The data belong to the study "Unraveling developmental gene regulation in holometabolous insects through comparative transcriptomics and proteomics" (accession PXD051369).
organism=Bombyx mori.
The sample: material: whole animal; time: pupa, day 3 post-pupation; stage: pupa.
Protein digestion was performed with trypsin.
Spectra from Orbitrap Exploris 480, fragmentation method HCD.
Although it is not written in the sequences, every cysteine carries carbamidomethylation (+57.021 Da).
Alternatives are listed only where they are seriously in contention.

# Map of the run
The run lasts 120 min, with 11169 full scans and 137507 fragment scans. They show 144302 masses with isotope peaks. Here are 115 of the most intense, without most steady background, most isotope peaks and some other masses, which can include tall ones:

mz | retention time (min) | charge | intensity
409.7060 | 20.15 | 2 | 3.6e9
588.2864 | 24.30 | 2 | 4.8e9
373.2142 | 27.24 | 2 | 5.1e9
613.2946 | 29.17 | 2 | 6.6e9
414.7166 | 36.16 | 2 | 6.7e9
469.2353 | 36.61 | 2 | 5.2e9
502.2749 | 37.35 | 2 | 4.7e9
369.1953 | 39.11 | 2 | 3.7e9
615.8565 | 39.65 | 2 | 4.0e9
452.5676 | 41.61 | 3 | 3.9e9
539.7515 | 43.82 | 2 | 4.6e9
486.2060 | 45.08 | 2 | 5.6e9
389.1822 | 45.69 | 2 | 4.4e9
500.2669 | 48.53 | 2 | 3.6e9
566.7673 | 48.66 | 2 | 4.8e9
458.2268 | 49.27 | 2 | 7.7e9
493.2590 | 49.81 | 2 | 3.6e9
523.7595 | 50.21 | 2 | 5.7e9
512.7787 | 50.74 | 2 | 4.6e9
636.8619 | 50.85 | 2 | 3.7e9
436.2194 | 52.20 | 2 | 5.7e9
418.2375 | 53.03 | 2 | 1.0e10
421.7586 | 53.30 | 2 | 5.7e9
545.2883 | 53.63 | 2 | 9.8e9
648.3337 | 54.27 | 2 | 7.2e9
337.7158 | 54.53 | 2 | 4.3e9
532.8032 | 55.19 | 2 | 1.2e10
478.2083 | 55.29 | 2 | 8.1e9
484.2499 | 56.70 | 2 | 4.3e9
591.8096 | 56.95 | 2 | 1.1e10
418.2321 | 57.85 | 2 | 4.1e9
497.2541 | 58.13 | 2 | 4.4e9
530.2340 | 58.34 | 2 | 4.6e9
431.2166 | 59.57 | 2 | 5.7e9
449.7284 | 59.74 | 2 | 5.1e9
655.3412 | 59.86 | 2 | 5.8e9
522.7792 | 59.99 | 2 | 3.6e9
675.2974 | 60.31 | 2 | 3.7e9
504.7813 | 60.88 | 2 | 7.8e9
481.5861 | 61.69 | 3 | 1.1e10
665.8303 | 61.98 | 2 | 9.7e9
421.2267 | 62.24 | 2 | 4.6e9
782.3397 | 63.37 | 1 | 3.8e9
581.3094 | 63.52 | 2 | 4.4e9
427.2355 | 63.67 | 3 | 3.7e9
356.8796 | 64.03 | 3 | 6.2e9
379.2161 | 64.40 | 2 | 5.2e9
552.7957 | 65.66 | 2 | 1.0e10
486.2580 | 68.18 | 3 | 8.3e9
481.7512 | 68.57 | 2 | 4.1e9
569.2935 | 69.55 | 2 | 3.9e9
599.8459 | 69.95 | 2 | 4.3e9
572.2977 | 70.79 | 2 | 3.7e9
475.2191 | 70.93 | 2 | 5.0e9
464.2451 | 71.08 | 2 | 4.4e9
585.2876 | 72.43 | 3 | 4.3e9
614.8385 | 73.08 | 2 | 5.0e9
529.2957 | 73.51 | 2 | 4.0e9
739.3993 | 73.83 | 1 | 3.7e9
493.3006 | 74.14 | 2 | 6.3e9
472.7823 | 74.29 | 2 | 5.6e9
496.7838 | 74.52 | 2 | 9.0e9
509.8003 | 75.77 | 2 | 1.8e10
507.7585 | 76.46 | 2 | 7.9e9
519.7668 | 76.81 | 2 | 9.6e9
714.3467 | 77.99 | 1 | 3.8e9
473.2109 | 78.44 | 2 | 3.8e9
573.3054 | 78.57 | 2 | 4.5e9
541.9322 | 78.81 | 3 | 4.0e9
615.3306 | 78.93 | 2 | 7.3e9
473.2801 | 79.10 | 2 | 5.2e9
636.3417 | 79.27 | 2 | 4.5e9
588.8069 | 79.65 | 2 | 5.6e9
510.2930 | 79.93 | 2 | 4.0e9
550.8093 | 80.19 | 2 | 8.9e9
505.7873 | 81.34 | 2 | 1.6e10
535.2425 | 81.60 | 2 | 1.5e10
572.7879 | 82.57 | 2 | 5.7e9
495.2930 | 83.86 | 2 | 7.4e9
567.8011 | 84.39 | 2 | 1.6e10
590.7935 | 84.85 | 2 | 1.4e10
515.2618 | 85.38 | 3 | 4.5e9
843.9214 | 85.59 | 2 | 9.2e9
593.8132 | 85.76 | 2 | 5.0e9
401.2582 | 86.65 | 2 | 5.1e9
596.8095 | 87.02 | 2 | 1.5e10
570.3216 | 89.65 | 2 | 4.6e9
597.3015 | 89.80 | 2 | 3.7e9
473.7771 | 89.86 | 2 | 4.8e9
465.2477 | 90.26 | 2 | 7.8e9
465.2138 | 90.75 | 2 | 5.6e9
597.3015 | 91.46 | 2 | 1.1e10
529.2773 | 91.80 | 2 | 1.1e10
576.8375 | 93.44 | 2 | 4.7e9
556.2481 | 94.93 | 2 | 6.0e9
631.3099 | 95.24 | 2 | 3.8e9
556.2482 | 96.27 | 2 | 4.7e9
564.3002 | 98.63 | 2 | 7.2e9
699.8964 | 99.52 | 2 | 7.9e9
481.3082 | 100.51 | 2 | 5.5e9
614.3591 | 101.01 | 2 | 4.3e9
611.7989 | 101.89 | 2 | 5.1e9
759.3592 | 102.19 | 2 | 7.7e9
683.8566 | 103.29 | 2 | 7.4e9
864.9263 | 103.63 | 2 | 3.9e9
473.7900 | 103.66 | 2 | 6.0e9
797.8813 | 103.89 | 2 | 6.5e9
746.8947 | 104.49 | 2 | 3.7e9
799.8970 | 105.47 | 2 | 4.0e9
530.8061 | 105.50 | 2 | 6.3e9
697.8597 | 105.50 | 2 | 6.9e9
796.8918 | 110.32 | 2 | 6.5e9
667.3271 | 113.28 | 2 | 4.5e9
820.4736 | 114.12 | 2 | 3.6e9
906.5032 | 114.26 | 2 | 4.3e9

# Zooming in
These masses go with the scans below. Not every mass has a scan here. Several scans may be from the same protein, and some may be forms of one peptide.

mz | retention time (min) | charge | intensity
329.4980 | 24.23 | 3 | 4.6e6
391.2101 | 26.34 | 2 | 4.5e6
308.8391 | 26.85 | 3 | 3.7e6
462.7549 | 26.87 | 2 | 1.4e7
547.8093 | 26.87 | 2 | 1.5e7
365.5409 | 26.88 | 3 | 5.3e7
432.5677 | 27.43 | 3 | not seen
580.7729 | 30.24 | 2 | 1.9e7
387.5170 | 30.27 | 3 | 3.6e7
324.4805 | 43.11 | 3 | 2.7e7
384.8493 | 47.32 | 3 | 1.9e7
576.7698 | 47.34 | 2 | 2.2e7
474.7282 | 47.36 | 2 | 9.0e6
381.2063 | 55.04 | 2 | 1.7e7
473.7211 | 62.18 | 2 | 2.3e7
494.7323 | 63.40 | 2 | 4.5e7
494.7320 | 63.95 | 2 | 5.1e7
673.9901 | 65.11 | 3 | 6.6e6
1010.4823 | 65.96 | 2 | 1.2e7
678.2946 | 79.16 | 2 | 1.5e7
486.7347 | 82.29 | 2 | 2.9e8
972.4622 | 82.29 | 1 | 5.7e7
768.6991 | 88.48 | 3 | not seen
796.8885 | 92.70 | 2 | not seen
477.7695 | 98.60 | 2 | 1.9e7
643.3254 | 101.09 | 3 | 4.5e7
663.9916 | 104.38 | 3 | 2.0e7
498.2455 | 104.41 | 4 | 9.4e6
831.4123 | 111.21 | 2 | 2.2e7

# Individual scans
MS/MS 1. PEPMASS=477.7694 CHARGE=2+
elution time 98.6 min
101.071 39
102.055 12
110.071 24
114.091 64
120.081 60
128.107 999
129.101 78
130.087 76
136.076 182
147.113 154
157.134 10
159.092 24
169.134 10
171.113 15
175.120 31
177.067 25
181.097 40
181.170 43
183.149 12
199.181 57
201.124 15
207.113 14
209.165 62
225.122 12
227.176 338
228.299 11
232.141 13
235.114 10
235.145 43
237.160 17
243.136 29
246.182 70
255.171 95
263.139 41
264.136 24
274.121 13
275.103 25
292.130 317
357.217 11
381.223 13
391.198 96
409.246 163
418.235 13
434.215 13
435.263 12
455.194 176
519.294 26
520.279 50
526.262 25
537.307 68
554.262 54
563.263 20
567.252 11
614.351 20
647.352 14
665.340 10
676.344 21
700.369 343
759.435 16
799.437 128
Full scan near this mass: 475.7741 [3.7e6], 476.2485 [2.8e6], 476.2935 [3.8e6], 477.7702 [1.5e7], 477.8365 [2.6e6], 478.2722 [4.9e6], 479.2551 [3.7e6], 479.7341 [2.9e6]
Ions assigned: 101.071 = imm. Q; 128.107 = a1; 129.101 = y1-18; 130.087 = y1-17; 136.076 = imm. Y; 147.113 = y1; 227.176 = a2; 235.145 = internal-VY-28; 237.160 = b2-18; 246.182 = y2; 255.171 = b2; 263.139 = internal-VY; 264.136 = internal-YQ-28; 292.130 = internal-YQ; 391.198 = internal-VYQ; 409.246 = y3; 418.235 = b3; 455.194 = internal-YQY; 519.294 = y4-18; 520.279 = y4-17; 537.307 = y4; 554.262 = internal-VYQY; 700.369 = y5; 799.437 = y6
Proposed peptide: [+42.0106]-LVYQYVK
Match probability: 85%

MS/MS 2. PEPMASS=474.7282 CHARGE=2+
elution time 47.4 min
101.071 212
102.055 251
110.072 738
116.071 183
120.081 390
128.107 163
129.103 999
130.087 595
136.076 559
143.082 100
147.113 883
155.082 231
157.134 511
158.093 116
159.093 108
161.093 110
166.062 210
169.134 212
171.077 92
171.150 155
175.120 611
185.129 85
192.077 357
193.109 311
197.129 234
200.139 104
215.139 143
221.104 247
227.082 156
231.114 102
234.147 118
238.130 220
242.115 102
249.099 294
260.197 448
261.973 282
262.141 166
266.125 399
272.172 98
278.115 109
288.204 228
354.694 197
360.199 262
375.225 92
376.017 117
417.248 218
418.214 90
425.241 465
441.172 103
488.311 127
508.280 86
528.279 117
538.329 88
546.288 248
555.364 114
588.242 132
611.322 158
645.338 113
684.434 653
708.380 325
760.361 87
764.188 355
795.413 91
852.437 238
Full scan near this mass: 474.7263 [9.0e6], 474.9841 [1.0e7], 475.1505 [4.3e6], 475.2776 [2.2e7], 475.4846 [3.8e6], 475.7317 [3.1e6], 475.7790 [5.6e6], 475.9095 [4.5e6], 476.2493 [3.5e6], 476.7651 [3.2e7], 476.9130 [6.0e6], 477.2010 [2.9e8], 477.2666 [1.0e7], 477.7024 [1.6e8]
Ions assigned: 110.072 = imm. H; 120.081 = imm. F; 129.103 = y1-18; 130.087 = y1-17; 147.113 = y1; 161.093 = a2; 171.077 = b2-18; 262.141 = y2; 441.172 = b4; 508.280 = y4; 588.242 = b5; 645.338 = y5; 760.361 = y6
Proposed peptide: STDHFVDK
Match probability: 90%

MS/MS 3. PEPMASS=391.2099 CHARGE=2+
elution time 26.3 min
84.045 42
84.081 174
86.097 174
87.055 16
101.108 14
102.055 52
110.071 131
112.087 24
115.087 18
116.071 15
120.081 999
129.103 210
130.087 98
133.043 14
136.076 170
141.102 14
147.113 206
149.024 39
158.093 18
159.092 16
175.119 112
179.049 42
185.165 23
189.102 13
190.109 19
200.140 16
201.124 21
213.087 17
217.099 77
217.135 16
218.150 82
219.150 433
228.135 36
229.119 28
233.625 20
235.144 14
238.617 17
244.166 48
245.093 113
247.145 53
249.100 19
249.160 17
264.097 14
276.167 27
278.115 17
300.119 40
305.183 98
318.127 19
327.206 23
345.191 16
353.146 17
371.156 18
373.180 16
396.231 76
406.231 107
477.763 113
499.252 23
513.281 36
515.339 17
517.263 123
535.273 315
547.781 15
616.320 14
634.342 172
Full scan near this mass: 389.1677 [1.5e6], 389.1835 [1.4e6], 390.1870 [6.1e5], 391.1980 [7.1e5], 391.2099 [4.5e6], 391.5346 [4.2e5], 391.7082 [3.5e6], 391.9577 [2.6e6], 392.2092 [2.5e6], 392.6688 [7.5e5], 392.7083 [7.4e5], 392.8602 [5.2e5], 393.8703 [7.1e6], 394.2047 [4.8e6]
Ions assigned: 84.045 = imm. E-18; 84.081 = imm. K-17; 101.108 = imm. K; 102.055 = imm. E; 120.081 = imm. F; 129.103 = y1-18; 130.087 = y1-17; 147.113 = y1; 200.140 = y2-18; 201.124 = y2-17; 218.150 = y2; 219.150 = a2; 229.119 = internal-VE; 247.145 = b2; 305.183 = y3; 406.231 = y4; 517.263 = y5-18; 535.273 = y5; 634.342 = y6
Proposed peptide: FVETSAK
Match probability: 99%

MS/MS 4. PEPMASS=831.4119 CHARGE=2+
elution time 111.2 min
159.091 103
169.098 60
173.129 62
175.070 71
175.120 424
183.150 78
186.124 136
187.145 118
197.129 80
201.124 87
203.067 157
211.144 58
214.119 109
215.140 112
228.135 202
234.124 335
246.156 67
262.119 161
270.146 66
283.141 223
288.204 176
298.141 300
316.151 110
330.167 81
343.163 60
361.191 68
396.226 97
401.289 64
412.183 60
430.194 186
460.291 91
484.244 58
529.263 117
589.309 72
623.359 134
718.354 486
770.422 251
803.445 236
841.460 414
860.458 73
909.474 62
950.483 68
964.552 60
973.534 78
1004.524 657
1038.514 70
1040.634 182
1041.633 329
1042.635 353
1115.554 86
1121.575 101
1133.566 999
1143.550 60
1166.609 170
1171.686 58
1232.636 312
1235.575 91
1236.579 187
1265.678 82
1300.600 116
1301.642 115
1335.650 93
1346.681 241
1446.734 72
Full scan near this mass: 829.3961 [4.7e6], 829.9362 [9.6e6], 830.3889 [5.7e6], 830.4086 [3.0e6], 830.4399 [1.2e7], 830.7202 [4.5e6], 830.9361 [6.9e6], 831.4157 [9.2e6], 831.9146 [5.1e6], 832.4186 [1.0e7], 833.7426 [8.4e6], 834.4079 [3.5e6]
Ions assigned: 173.129 = internal-SL-28; 175.070 = a2; 175.120 = y1; 186.124 = internal-NV-28; 187.145 = internal-TL-28; 197.129 = internal-TL-18; 201.124 = internal-SL; 203.067 = b2; 214.119 = internal-NV; 215.140 = internal-TL; 228.135 = internal-LN; 246.156 = y2; 298.141 = b3-18; 316.151 = b3; 343.163 = internal-NVE; 412.183 = b4-18; 430.194 = b4; 460.291 = y4; 529.263 = b5; 623.359 = y5; 770.422 = y6; 841.460 = y7; 1004.524 = y8; 1115.554 = y9-18; 1133.566 = y9; 1232.636 = y10; 1346.681 = y11
Proposed peptide: DSLNVEYAFYTLAR
Match probability: 99%

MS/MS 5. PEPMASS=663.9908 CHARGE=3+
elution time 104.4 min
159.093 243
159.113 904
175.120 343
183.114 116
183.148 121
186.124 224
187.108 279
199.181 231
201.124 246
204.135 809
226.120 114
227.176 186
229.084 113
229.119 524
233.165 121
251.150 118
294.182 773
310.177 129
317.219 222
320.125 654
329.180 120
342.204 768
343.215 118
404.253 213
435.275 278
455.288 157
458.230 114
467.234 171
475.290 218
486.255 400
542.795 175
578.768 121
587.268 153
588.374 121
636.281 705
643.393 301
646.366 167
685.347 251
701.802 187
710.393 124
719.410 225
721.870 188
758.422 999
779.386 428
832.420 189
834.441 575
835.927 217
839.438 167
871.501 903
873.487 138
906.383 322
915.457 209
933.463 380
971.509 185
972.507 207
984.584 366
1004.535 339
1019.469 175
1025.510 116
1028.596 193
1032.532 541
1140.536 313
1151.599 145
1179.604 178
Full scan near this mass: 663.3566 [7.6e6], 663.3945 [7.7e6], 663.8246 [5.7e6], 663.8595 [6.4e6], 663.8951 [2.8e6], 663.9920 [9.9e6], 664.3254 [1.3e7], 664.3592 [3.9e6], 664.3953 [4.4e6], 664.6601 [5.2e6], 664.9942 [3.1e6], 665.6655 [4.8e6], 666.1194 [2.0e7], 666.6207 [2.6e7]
Ions assigned: 159.113 = y3^2; 186.124 = y2-18; 187.108 = y2-17; 204.135 = y2; 317.219 = y3; 320.125 = b3; 329.180 = internal-ASLG; 404.253 = y4; 475.290 = y5; 486.255 = y9^2; 542.795 = y10^2; 578.768 = b10^2; 588.374 = y6; 636.281 = b11^2; 701.802 = b12^2; 719.410 = y7; 721.870 = y13^2; 779.386 = y14^2; 834.441 = y8; 835.927 = y15^2; 906.383 = b8; 971.509 = y9; 972.507 = y9 13C; 1019.469 = b9
Proposed peptide: DGFIDKDDLHDMLASLGK
Match probability: 99%

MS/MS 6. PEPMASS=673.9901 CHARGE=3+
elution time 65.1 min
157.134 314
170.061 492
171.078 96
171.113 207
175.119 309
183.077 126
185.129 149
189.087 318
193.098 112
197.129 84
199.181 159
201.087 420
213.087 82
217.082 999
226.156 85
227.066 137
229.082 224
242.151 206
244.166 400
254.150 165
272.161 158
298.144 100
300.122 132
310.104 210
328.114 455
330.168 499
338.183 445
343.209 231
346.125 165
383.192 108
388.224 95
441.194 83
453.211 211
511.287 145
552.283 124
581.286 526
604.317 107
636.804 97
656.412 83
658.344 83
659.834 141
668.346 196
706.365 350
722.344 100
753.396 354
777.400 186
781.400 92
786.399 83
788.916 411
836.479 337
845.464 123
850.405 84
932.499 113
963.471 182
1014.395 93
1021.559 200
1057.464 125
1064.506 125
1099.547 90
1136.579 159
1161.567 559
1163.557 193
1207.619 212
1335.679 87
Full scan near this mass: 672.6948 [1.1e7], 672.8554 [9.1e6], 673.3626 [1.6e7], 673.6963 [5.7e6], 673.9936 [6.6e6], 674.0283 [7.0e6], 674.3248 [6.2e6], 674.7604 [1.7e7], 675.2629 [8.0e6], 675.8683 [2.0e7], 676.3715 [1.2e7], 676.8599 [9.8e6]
Ions assigned: 175.119 = y1; 217.082 = a2; 227.066 = b2-18; 254.150 = internal-TIG-18; 272.161 = internal-TIG; 328.114 = b3-18; 343.209 = y3; 346.125 = b3; 581.286 = y11^2; 636.804 = y12-18^2; 706.365 = y6; 777.400 = y7; 963.471 = y9; 1064.506 = y10; 1161.567 = y11
Proposed peptide: [+42.0106]-DSTIGLTEPTGEAPHEPAR
Match probability: 35%

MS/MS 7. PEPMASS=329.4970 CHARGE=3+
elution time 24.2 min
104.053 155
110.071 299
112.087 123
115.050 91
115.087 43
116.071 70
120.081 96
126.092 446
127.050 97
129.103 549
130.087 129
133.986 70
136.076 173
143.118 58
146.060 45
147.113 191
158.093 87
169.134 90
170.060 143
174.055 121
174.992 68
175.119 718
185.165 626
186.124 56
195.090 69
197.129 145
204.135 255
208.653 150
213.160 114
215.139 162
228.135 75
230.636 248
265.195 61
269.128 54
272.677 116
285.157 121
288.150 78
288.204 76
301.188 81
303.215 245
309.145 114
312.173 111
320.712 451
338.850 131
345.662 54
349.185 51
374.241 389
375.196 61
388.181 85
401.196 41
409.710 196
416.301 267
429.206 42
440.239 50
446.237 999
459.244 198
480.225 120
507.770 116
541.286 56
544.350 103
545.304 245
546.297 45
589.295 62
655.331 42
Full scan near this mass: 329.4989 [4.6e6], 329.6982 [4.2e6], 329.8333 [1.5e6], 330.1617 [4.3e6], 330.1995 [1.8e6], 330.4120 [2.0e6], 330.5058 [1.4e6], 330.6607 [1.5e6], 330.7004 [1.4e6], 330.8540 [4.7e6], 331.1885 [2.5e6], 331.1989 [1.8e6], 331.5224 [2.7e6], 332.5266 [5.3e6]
Ions assigned: 104.053 = imm. M; 110.071 = imm. H; 112.087 = imm. R-17; 158.093 = y1-17; 175.119 = y1; 197.129 = b2-64; 288.204 = y2; 589.295 = y5
Proposed peptide: LM[+15.9949]HGDELR
Match probability: 60%

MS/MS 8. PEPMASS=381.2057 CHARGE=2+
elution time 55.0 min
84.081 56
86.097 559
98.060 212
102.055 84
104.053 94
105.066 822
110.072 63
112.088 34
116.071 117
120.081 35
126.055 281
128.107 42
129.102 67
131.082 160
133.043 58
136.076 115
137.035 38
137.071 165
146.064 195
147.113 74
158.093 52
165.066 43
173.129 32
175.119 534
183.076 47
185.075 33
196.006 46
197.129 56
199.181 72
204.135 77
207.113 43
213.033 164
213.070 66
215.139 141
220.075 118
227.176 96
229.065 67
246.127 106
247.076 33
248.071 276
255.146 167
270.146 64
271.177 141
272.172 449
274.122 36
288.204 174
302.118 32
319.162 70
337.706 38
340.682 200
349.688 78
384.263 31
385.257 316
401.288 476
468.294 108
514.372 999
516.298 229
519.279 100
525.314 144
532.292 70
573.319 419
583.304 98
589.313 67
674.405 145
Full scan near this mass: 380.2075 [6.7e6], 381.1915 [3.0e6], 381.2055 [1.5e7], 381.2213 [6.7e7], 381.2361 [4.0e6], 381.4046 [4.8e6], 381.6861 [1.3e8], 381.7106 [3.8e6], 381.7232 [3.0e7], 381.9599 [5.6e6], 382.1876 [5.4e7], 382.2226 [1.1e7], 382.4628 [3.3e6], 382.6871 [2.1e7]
Ions assigned: 84.081 = imm. K-17; 86.097 = imm. L/I; 129.102 = y1-18; 147.113 = y1; 197.129 = b2-18; 204.135 = y2; 215.139 = b2; 319.162 = y3
Proposed peptide: TIDLDGK
Match probability: 35%

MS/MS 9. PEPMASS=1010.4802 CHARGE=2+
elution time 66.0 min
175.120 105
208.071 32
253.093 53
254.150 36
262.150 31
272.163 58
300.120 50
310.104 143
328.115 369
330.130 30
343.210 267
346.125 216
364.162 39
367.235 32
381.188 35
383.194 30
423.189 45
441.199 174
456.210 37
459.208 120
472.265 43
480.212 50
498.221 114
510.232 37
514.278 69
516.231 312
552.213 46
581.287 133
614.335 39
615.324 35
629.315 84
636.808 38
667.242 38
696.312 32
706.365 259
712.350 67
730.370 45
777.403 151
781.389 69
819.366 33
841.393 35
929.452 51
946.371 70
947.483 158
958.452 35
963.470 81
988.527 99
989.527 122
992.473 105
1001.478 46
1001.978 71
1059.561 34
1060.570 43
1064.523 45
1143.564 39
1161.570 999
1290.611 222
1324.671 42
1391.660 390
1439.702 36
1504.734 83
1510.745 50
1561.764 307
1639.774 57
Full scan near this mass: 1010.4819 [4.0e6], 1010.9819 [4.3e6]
Ions assigned: 175.120 = y1; 254.150 = internal-TIG-18; 272.163 = internal-TIG; 328.115 = b3-18; 343.210 = y3; 346.125 = b3; 364.162 = internal-PHE; 441.199 = b4-18; 456.210 = internal-PTGEA; 459.208 = b4; 498.221 = b5-18; 516.231 = b5; 581.287 = y11^2; 629.315 = b6; 636.808 = y12-18^2; 706.365 = y6; 712.350 = b7-18; 730.370 = b7; 777.403 = y7; 781.389 = y15^2; 841.393 = b8-18; 963.470 = y9; 1001.478 = parent-18^2; 1001.978 = parent-17^2; 1064.523 = y10; 1143.564 = y11-18; 1161.570 = y11; 1290.611 = y12; 1391.660 = y13; 1504.734 = y14; 1561.764 = y15
Proposed peptide: [+42.0106]-DSTIGLTEPTGEAPHEPAR
Match probability: 85%

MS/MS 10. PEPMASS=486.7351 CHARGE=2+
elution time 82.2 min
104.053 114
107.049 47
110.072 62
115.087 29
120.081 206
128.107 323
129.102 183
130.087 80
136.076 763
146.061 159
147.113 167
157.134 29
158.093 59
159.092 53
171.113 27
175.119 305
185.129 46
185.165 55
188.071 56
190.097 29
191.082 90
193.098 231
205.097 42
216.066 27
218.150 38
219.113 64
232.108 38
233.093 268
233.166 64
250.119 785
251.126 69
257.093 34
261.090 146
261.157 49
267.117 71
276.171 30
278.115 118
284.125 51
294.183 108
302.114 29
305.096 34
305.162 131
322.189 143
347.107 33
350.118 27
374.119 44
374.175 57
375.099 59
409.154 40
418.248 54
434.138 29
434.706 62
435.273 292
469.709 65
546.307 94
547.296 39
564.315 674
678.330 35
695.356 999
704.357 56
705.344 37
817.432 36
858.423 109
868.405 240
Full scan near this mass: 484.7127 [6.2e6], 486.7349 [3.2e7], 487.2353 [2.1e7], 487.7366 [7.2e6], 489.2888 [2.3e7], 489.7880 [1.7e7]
Ions assigned: 104.053 = imm. M; 120.081 = imm. F; 136.076 = imm. Y; 158.093 = y1-17; 175.119 = y1; 250.119 = a2; 261.090 = b2-17; 278.115 = b2; 305.162 = y2-17; 322.189 = y2; 374.175 = internal-MEL; 409.154 = b3; 418.248 = y3-17; 435.273 = y3; 546.307 = y4-18; 564.315 = y4; 678.330 = y5-17; 695.356 = y5; 858.423 = y6
Proposed peptide: NYMELFR
Match probability: 99%

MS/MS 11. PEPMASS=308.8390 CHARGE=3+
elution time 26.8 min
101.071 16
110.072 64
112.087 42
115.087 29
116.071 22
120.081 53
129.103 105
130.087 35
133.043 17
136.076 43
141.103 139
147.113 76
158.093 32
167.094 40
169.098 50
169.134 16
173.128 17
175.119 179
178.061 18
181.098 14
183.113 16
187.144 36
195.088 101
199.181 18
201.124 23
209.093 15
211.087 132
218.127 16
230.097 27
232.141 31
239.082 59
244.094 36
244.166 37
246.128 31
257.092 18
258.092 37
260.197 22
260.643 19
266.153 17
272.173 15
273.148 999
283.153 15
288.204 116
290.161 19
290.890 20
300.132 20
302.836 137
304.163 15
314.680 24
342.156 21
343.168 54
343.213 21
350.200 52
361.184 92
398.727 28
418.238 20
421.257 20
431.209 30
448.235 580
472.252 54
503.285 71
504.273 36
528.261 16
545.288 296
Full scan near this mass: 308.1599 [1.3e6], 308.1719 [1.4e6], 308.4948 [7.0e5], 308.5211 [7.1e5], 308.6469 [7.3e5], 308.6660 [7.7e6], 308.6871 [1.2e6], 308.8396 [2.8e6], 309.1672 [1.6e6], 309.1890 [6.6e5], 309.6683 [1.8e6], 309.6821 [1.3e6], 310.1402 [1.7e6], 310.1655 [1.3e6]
Ions assigned: 101.071 = a1; 112.087 = imm. R-17; 158.093 = y1-17; 175.119 = y1; 209.093 = b2-17; 218.127 = b4-18^2; 266.153 = y7^3; 302.836 = parent-18^3; 304.163 = y2; 314.680 = y5^2; 350.200 = y6^2; 398.727 = y7^2; 472.252 = y4
Proposed peptide: QPARPAER
Match probability: 90%

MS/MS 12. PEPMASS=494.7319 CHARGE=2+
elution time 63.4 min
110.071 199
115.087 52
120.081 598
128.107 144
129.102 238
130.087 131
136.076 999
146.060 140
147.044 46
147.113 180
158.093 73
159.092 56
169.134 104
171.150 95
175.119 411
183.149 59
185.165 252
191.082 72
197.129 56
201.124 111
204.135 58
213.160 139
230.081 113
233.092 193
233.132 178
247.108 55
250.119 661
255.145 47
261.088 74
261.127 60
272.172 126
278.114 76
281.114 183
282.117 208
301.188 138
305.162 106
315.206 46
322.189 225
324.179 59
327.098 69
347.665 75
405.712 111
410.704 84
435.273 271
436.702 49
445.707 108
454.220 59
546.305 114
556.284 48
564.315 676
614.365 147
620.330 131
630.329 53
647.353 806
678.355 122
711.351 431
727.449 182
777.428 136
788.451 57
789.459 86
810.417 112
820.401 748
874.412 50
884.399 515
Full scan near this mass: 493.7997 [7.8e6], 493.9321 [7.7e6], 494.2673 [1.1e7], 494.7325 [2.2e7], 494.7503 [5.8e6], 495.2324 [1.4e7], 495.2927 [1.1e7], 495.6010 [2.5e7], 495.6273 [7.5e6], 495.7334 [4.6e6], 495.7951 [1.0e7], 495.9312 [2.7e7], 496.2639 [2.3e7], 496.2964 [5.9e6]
Compared with scan 10, the neutral mass is about 15.99 Da heavier. Shared peaks include scan 10's b2, y1, y2, y3 and y4. Shifted by that mass: scan 10's y5 to 711.351, y6 to 874.412.
Ions assigned: 120.081 = imm. F; 136.076 = imm. Y; 158.093 = y1-17; 175.119 = y1; 250.119 = a2; 261.088 = b2-17; 278.114 = b2; 305.162 = y2-17; 322.189 = y2; 347.665 = y5-17^2; 435.273 = y3; 546.305 = y4-18; 564.315 = y4; 647.353 = y5-64; 711.351 = y5; 810.417 = y6-64; 874.412 = y6
Proposed peptide: NYM[+15.9949]ELFR
Match probability: 99%

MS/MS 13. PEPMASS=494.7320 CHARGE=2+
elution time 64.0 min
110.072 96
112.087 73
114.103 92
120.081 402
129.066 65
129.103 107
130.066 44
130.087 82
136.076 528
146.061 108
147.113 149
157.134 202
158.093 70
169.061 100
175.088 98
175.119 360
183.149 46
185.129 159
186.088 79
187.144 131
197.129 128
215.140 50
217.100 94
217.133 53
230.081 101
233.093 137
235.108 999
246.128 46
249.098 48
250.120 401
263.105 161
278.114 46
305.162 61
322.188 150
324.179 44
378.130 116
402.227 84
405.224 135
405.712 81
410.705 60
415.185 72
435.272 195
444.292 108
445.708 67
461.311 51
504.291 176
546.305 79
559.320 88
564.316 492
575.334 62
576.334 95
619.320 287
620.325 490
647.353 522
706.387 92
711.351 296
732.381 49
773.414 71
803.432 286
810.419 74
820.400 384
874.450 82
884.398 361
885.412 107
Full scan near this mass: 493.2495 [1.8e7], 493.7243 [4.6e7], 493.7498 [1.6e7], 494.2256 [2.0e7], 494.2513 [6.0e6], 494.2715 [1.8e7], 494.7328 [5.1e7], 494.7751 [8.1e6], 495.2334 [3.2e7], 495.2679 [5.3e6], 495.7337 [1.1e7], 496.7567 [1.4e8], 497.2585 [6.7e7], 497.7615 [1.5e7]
Same precursor as scan 12. Recurring here: scan 12's b2, y1, y2, y3, y4 and y5.
Ions assigned: 112.087 = imm. R-17; 120.081 = imm. F; 136.076 = imm. Y; 158.093 = y1-17; 175.119 = y1; 250.120 = a2; 278.114 = b2; 305.162 = y2-17; 322.188 = y2; 435.272 = y3; 546.305 = y4-18; 564.316 = y4; 647.353 = y5-64; 711.351 = y5; 810.419 = y6-64
Proposed peptide: NYM[+15.9949]ELFR
Match probability: 99%

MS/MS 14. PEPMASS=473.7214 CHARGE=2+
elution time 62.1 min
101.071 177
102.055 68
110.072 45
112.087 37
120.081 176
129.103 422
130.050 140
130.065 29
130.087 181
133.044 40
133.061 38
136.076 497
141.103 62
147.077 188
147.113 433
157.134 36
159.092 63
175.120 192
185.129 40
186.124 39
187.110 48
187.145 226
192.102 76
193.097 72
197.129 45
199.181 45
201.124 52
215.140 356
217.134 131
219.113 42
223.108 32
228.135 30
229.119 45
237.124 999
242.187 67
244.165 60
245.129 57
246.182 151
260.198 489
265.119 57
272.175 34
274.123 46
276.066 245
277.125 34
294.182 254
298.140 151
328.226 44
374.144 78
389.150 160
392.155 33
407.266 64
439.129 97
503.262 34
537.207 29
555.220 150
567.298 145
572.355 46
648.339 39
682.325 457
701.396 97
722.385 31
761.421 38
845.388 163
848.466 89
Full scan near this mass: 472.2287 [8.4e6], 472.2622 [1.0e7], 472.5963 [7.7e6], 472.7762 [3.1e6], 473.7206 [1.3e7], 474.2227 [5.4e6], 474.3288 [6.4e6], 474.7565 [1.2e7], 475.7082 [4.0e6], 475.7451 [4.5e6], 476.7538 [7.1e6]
Ions assigned: 120.081 = imm. F; 129.103 = y1-18; 130.087 = y1-17; 133.044 = imm. C(cam); 136.076 = imm. Y; 147.113 = y1; 237.124 = a2; 265.119 = b2; 274.123 = internal-CL; 276.066 = internal-DC; 294.182 = y2; 389.150 = internal-DCL; 407.266 = y3; 439.129 = internal-YDC; 567.298 = y4; 682.325 = y5; 845.388 = y6
Proposed peptide: TYDCLFK
Match probability: 99%

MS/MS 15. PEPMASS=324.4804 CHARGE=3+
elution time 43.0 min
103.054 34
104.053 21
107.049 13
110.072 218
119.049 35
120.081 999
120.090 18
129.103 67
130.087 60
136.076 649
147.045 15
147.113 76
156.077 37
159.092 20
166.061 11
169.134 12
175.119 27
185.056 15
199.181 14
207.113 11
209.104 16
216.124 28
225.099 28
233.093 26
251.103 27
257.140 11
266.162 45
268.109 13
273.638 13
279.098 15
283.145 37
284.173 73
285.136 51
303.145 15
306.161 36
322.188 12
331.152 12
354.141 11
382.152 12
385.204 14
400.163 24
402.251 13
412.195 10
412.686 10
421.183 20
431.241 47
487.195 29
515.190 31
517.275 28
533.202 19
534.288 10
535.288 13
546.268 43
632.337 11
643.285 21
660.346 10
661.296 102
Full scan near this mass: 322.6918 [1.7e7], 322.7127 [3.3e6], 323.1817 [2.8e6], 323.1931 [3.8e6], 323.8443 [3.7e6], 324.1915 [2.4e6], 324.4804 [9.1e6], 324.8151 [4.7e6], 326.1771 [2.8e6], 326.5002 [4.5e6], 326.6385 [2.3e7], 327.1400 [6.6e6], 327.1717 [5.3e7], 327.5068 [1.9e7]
Ions assigned: 110.072 = imm. H; 120.081 = imm. F; 129.103 = y1-18; 130.087 = y1-17; 136.076 = imm. Y; 147.113 = y1; 216.124 = y3^2; 251.103 = internal-YD-28; 257.140 = internal-FH-28; 266.162 = y2-18; 273.638 = y4^2; 279.098 = internal-YD; 283.145 = a2; 284.173 = y2; 285.136 = internal-FH; 331.152 = y5^2; 400.163 = internal-DFH; 412.686 = y6^2; 431.241 = y3; 515.190 = internal-DDFH; 546.268 = y4; 643.285 = y5-18; 661.296 = y5
Proposed peptide: FYDDFHK
Match probability: 99%

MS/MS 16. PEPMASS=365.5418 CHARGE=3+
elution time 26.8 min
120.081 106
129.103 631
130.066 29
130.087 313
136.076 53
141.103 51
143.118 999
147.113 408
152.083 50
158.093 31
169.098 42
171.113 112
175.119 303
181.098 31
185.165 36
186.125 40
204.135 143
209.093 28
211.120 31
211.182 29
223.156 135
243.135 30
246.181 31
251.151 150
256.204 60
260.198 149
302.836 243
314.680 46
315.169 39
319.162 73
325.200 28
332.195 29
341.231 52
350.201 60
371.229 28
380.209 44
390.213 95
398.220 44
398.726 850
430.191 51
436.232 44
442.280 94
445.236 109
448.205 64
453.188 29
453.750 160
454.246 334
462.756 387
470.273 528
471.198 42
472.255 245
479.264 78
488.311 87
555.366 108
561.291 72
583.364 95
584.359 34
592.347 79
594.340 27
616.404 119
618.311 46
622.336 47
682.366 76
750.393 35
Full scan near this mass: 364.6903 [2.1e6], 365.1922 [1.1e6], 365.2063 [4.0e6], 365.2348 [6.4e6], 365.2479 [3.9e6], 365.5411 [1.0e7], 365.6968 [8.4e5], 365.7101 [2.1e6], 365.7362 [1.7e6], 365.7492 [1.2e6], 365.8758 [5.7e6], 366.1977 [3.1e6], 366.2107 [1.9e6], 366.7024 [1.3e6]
Compared with scan 11, this peptide measures about 170.11 Da heavier. The two peak together, so the shorter may have broken off the longer in the ion source. Shared peaks include scan 11's y1, y4, y5^2, y6^2 and y7^2.
Ions assigned: 141.103 = internal-PA-28; 143.118 = a2; 158.093 = y1-17; 169.098 = internal-PA; 171.113 = b2; 175.119 = y1; 314.680 = y5^2; 325.200 = internal-PAR; 350.201 = y6^2; 390.213 = y7-17^2; 398.726 = y7^2; 453.750 = y8-18^2; 454.246 = y4-18; 462.756 = y8^2; 472.255 = y4; 622.336 = internal-PARPAE; 682.366 = y6-17
Proposed peptide: GIQPARPAER
Match probability: 99%

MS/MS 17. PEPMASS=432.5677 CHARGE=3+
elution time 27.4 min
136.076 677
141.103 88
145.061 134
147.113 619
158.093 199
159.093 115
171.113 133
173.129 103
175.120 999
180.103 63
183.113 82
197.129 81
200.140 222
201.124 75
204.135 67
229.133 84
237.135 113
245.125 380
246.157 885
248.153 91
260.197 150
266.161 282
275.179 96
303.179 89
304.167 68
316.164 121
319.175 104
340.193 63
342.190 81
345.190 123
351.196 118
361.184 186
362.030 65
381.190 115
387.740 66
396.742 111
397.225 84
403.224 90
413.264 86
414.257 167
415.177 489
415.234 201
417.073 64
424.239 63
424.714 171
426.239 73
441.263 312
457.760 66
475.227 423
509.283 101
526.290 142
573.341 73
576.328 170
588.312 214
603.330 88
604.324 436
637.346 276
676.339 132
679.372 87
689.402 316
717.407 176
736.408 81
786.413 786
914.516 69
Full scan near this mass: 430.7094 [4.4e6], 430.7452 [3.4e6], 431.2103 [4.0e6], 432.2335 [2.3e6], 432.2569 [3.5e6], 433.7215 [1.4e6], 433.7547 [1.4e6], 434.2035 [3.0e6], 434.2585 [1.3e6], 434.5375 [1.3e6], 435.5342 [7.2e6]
Ions assigned: 145.061 = b2; 158.093 = y1-17; 175.120 = y1; 229.133 = y2-17; 246.157 = y2; 345.190 = b7-18^2; 351.196 = y9^3; 361.184 = y3; 381.190 = b4; 403.224 = y11^3; 426.239 = internal-PTLN; 457.760 = y8^2; 475.227 = y4; 509.283 = b5; 526.290 = y9^2; 588.312 = y5; 786.413 = y7; 914.516 = y8
Proposed peptide: SGVHKPTLNDAR as its M+1 isotope
Match probability: 99%

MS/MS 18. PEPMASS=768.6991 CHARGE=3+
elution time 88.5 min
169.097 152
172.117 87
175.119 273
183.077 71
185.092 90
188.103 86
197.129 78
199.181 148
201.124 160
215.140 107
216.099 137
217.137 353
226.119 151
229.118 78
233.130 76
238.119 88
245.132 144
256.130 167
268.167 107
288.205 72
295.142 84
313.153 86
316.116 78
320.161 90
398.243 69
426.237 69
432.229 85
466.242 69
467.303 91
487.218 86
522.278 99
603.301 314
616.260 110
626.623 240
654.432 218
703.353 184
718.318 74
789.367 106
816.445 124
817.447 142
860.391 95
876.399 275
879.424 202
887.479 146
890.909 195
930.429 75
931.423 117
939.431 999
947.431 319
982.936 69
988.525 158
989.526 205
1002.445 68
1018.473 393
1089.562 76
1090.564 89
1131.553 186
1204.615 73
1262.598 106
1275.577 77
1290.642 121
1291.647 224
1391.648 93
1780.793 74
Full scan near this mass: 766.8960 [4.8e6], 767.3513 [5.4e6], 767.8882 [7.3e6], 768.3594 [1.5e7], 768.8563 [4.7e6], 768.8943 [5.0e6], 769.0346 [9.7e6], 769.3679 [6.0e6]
Ions assigned: 169.097 = internal-PA; 175.119 = y1; 185.092 = internal-SP; 217.137 = internal-ML-28; 226.119 = internal-GPA; 238.119 = internal-PAS-18; 245.132 = internal-ML; 256.130 = internal-PAS; 268.167 = b3; 313.153 = internal-GPAS; 398.243 = a5; 426.237 = b5; 466.242 = y3; 487.218 = internal-PPYE; 603.301 = y4; 616.260 = internal-PPYEE; 789.367 = y6; 876.399 = y7; 890.909 = y15^2; 930.429 = y16-18^2; 939.431 = y16^2; 947.431 = y8; 982.936 = y17^2; 1018.473 = y9; 1131.553 = y10; 1262.598 = y11; 1391.648 = y12; 1780.793 = y15
Proposed peptide: LGPASPPYEEMLAASADHYQR as its M+1 isotope
Match probability: 99%

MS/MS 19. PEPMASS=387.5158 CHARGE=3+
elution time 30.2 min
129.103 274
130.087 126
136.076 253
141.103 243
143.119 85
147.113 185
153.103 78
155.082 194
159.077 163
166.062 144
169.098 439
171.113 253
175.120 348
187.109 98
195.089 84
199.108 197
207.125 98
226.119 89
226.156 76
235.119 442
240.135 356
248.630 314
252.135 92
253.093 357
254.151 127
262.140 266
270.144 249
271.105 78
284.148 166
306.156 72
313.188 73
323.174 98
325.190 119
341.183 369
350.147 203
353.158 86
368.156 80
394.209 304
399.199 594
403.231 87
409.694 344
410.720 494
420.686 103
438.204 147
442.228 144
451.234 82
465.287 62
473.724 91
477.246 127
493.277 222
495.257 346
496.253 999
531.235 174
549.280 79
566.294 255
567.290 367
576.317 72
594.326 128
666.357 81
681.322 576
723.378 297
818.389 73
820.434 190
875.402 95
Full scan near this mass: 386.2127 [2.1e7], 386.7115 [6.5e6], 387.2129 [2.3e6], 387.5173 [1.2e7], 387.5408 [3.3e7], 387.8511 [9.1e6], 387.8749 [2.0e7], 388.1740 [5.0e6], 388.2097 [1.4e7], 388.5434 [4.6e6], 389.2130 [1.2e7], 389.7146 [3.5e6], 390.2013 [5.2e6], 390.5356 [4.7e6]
Ions assigned: 136.076 = imm. Y; 175.120 = y1; 187.109 = a2; 403.231 = y3; 409.694 = y6^2; 438.204 = y7^2; 473.724 = y8^2; 531.235 = y9^2; 566.294 = y4; 681.322 = y5; 818.389 = y6; 875.402 = y7
Proposed peptide: VDAGHDYVER
Match probability: 99%

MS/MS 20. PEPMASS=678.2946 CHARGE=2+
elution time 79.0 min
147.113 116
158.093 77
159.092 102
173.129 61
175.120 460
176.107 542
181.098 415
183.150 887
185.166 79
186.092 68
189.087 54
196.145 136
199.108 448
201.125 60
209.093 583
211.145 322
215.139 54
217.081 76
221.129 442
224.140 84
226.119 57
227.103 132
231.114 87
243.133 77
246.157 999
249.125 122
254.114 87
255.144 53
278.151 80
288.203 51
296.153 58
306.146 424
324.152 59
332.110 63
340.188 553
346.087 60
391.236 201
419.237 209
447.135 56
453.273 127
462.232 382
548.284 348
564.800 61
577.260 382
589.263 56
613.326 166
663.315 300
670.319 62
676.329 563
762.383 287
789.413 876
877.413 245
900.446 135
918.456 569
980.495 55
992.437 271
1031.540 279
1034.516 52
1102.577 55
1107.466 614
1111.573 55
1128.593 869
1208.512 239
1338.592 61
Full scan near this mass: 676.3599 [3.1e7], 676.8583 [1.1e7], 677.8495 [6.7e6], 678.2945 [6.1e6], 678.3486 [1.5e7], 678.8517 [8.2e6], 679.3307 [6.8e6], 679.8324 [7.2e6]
Ions assigned: 158.093 = y1-17; 175.120 = y1; 221.129 = a2; 231.114 = b2-18; 249.125 = b2; 288.203 = y2; 332.110 = internal-TDD; 346.087 = internal-DDD; 447.135 = internal-TDDD; 548.284 = y4; 663.315 = y5; 762.383 = y6; 877.413 = y7; 992.437 = y8; 1107.466 = y9; 1208.512 = y10
Proposed peptide: FTDDDVDEMLR
Match probability: 99%

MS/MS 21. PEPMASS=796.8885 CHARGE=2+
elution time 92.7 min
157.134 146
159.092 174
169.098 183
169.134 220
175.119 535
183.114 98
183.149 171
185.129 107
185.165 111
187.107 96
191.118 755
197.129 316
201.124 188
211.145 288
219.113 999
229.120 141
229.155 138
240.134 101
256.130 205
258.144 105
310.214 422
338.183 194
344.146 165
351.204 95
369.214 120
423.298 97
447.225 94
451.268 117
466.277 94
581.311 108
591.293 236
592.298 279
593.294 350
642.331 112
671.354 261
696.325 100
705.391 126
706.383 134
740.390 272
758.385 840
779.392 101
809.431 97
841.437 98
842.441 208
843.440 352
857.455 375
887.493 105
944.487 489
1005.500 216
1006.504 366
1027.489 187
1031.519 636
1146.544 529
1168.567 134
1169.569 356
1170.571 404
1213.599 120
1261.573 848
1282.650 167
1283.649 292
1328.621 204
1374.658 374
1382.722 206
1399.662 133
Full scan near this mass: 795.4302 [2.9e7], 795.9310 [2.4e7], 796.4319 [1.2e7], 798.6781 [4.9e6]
Ions assigned: 157.134 = internal-AL-28; 169.098 = internal-SV-18; 175.119 = y1; 185.129 = internal-AL; 187.107 = internal-SV; 191.118 = a2; 201.124 = internal-LD-28; 219.113 = b2; 229.120 = internal-LD; 338.183 = y2; 344.146 = internal-LDD; 447.225 = b4; 451.268 = y3; 671.354 = y5; 758.385 = y6; 857.455 = y7; 944.487 = y8; 1031.519 = y9; 1146.544 = y10; 1261.573 = y11; 1374.658 = y12
Proposed peptide: FALDDSSVSGYIYR
Match probability: 90%
Probably mixed in: LPVLYYHIPSMTR/2 at m/z 795.43, with 211.145 = b2; 310.214 = b3; 423.298 = b4; 591.293 = y5; 841.437 = y7

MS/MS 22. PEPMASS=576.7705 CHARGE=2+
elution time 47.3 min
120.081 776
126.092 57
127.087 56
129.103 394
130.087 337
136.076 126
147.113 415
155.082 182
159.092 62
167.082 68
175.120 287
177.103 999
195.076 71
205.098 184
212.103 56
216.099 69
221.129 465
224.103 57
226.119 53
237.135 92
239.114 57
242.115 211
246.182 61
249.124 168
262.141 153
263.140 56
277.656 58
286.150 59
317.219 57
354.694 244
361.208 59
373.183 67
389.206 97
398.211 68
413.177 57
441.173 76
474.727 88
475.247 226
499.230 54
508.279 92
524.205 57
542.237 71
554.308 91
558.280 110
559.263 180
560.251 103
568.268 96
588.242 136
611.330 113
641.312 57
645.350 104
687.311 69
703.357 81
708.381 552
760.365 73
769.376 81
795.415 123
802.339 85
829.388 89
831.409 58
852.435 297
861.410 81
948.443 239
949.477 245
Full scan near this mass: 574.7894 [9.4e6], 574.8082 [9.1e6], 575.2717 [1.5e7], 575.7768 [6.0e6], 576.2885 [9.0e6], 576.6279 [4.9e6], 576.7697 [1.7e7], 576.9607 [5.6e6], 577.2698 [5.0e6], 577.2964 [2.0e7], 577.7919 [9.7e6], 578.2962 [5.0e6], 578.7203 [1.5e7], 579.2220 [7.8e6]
Compared with scan 2, the neutral mass is about 204.08 Da heavier. Recurring here: that scan's y1, y2, y4 and y6.
Ions assigned: 120.081 = imm. F; 129.103 = y1-18; 130.087 = y1-17; 147.113 = y1; 177.103 = a2; 205.098 = b2; 262.141 = y2; 361.208 = y3; 441.173 = internal-STDH; 474.727 = y8^2; 499.230 = internal-DHFV; 508.279 = y4; 760.365 = y6; 861.410 = y7; 948.443 = y8
Proposed peptide: GFSTDHFVDK
Match probability: 99%

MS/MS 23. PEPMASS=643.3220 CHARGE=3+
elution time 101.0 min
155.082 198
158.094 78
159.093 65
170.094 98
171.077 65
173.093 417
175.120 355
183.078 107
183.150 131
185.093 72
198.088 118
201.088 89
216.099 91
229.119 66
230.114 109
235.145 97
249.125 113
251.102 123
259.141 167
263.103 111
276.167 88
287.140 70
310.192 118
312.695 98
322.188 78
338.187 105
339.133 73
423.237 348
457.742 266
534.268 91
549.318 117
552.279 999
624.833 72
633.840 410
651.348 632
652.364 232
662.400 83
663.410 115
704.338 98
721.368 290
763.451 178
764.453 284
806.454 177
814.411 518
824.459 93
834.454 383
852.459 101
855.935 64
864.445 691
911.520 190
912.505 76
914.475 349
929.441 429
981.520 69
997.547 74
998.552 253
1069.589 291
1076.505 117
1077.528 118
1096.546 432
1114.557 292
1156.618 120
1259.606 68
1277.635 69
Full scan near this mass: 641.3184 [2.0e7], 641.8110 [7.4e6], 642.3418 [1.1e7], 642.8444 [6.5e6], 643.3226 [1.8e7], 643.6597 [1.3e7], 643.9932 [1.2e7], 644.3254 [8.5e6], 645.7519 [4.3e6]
Ions assigned: 158.094 = y1-17; 173.093 = a2; 175.120 = y1; 183.078 = b2-18; 201.088 = b2; 229.119 = internal-VE; 249.125 = internal-FT; 259.141 = y2-17; 263.103 = internal-FD; 276.167 = y2; 423.237 = y3; 534.268 = y4-18; 549.318 = b5-18; 552.279 = y4; 651.348 = y5; 721.368 = b7-18; 814.411 = y6; 834.454 = b8-18; 852.459 = b8; 855.935 = y14-17^2; 864.445 = y14^2; 929.441 = y7; 981.520 = b9-18; 1076.505 = y8; 1096.546 = b10-18; 1114.557 = b10; 1259.606 = b11-18
Proposed peptide: EAPIRDGLFDYVEFTR
Match probability: 99%

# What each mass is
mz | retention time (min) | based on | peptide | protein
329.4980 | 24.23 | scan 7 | LM[+15.9949]HGDELR (uncertain) | DNA helicase (A0A8R2AKE5), if the peptide is right
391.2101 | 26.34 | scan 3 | FVETSAK | Ras-related protein Rab-8A (A0A8R2GDM6)
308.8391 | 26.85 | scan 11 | QPARPAER | RpL34
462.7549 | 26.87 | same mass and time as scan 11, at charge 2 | QPARPAER | RpL34
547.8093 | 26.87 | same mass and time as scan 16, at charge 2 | GIQPARPAER | RpL34
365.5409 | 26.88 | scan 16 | GIQPARPAER | RpL34
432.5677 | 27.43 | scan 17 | SGVHKPTLNDAR as its M+1 isotope | Ras-related protein Rab-8A (A0A8R2GDM6)
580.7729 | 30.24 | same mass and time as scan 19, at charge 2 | VDAGHDYVER | Cuticle protein (A0A8R1WKA5)
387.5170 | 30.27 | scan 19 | VDAGHDYVER | Cuticle protein (A0A8R1WKA5)
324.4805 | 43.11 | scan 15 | FYDDFHK | Cuticle protein (A0A8R1WKA5)
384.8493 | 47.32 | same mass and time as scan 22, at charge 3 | GFSTDHFVDK | Cuticle protein (A0A8R1WKA5)
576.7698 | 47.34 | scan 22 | GFSTDHFVDK | Cuticle protein (A0A8R1WKA5)
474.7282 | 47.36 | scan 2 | STDHFVDK | Cuticle protein (A0A8R1WKA5)
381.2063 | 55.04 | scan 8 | TIDLDGK (only a guess) | Ras-related protein Rab-8A (A0A8R2GDM6), if the peptide is right
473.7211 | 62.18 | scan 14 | TYDCLFK | Ras-related protein Rab-8A (A0A8R2GDM6)
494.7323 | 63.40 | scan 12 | NYM[+15.9949]ELFR | Transferrin-like domain-containing protein (A0A8R2AJ17)
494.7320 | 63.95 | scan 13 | NYM[+15.9949]ELFR | Transferrin-like domain-containing protein (A0A8R2AJ17)
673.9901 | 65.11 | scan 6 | [+42.0106]-DSTIGLTEPTGEAPHEPAR (only a guess) | Transferrin-like domain-containing protein (A0A8R2AJ17), if the peptide is right
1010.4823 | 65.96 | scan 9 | [+42.0106]-DSTIGLTEPTGEAPHEPAR | Transferrin-like domain-containing protein (A0A8R2AJ17)
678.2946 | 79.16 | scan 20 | FTDDDVDEMLR | Myosin light polypeptide 9 isoform 2 (Q2F5P2)
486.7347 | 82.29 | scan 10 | NYMELFR | Transferrin-like domain-containing protein (A0A8R2AJ17)
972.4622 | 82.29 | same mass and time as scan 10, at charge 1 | NYMELFR | Transferrin-like domain-containing protein (A0A8R2AJ17)
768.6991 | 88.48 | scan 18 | LGPASPPYEEMLAASADHYQR as its M+1 isotope | Cuticle protein (A0A8R1WKA5)
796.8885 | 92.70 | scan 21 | FALDDSSVSGYIYR | DNA helicase (A0A8R2AKE5)
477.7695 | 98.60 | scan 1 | [+42.0106]-LVYQYVK | RpL34
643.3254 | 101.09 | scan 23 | EAPIRDGLFDYVEFTR | Myosin light polypeptide 9 isoform 2 (Q2F5P2)
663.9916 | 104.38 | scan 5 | DGFIDKDDLHDMLASLGK | Myosin light polypeptide 9 isoform 2 (Q2F5P2)
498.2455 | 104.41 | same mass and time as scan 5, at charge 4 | DGFIDKDDLHDMLASLGK | Myosin light polypeptide 9 isoform 2 (Q2F5P2)
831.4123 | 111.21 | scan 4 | DSLNVEYAFYTLAR | Ras-related protein Rab-8A (A0A8R2GDM6)

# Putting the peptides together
- Scans 1, 11 and 16: 3 peptides of Large ribosomal subunit protein eL34 (RpL34, Q5UAQ5). These scans cover residues 30-36 and 53-62 of its 119 residues.
- Scans 2, 15, 18, 19 and 22: 5 peptides of Cuticle protein (101739502, A0A8R1WKA5). These scans cover residues 91-111, 227-236, 313-319 and 346-355 of its 407 residues.
- Scans 3, 4, 14 and 17: 4 peptides of Ras-related protein Rab-8A (732877, A0A8R2GDM6). These scans cover residues 4-10, 147-167 and 188-199 of its 211 residues. Scan 8 may belong here too.
- Scans 5, 20 and 23: 3 peptides of Myosin light polypeptide 9 isoform 2 (692955, Q2F5P2). These scans cover residues 47-64 and 146-172 of its 184 residues.
- Scans 9, 10, 12 and 13: 2 peptides of Transferrin-like domain-containing protein (A0A8R2AJ17). These scans cover residues 700-725 of its 763 residues. Scan 6 may belong here too.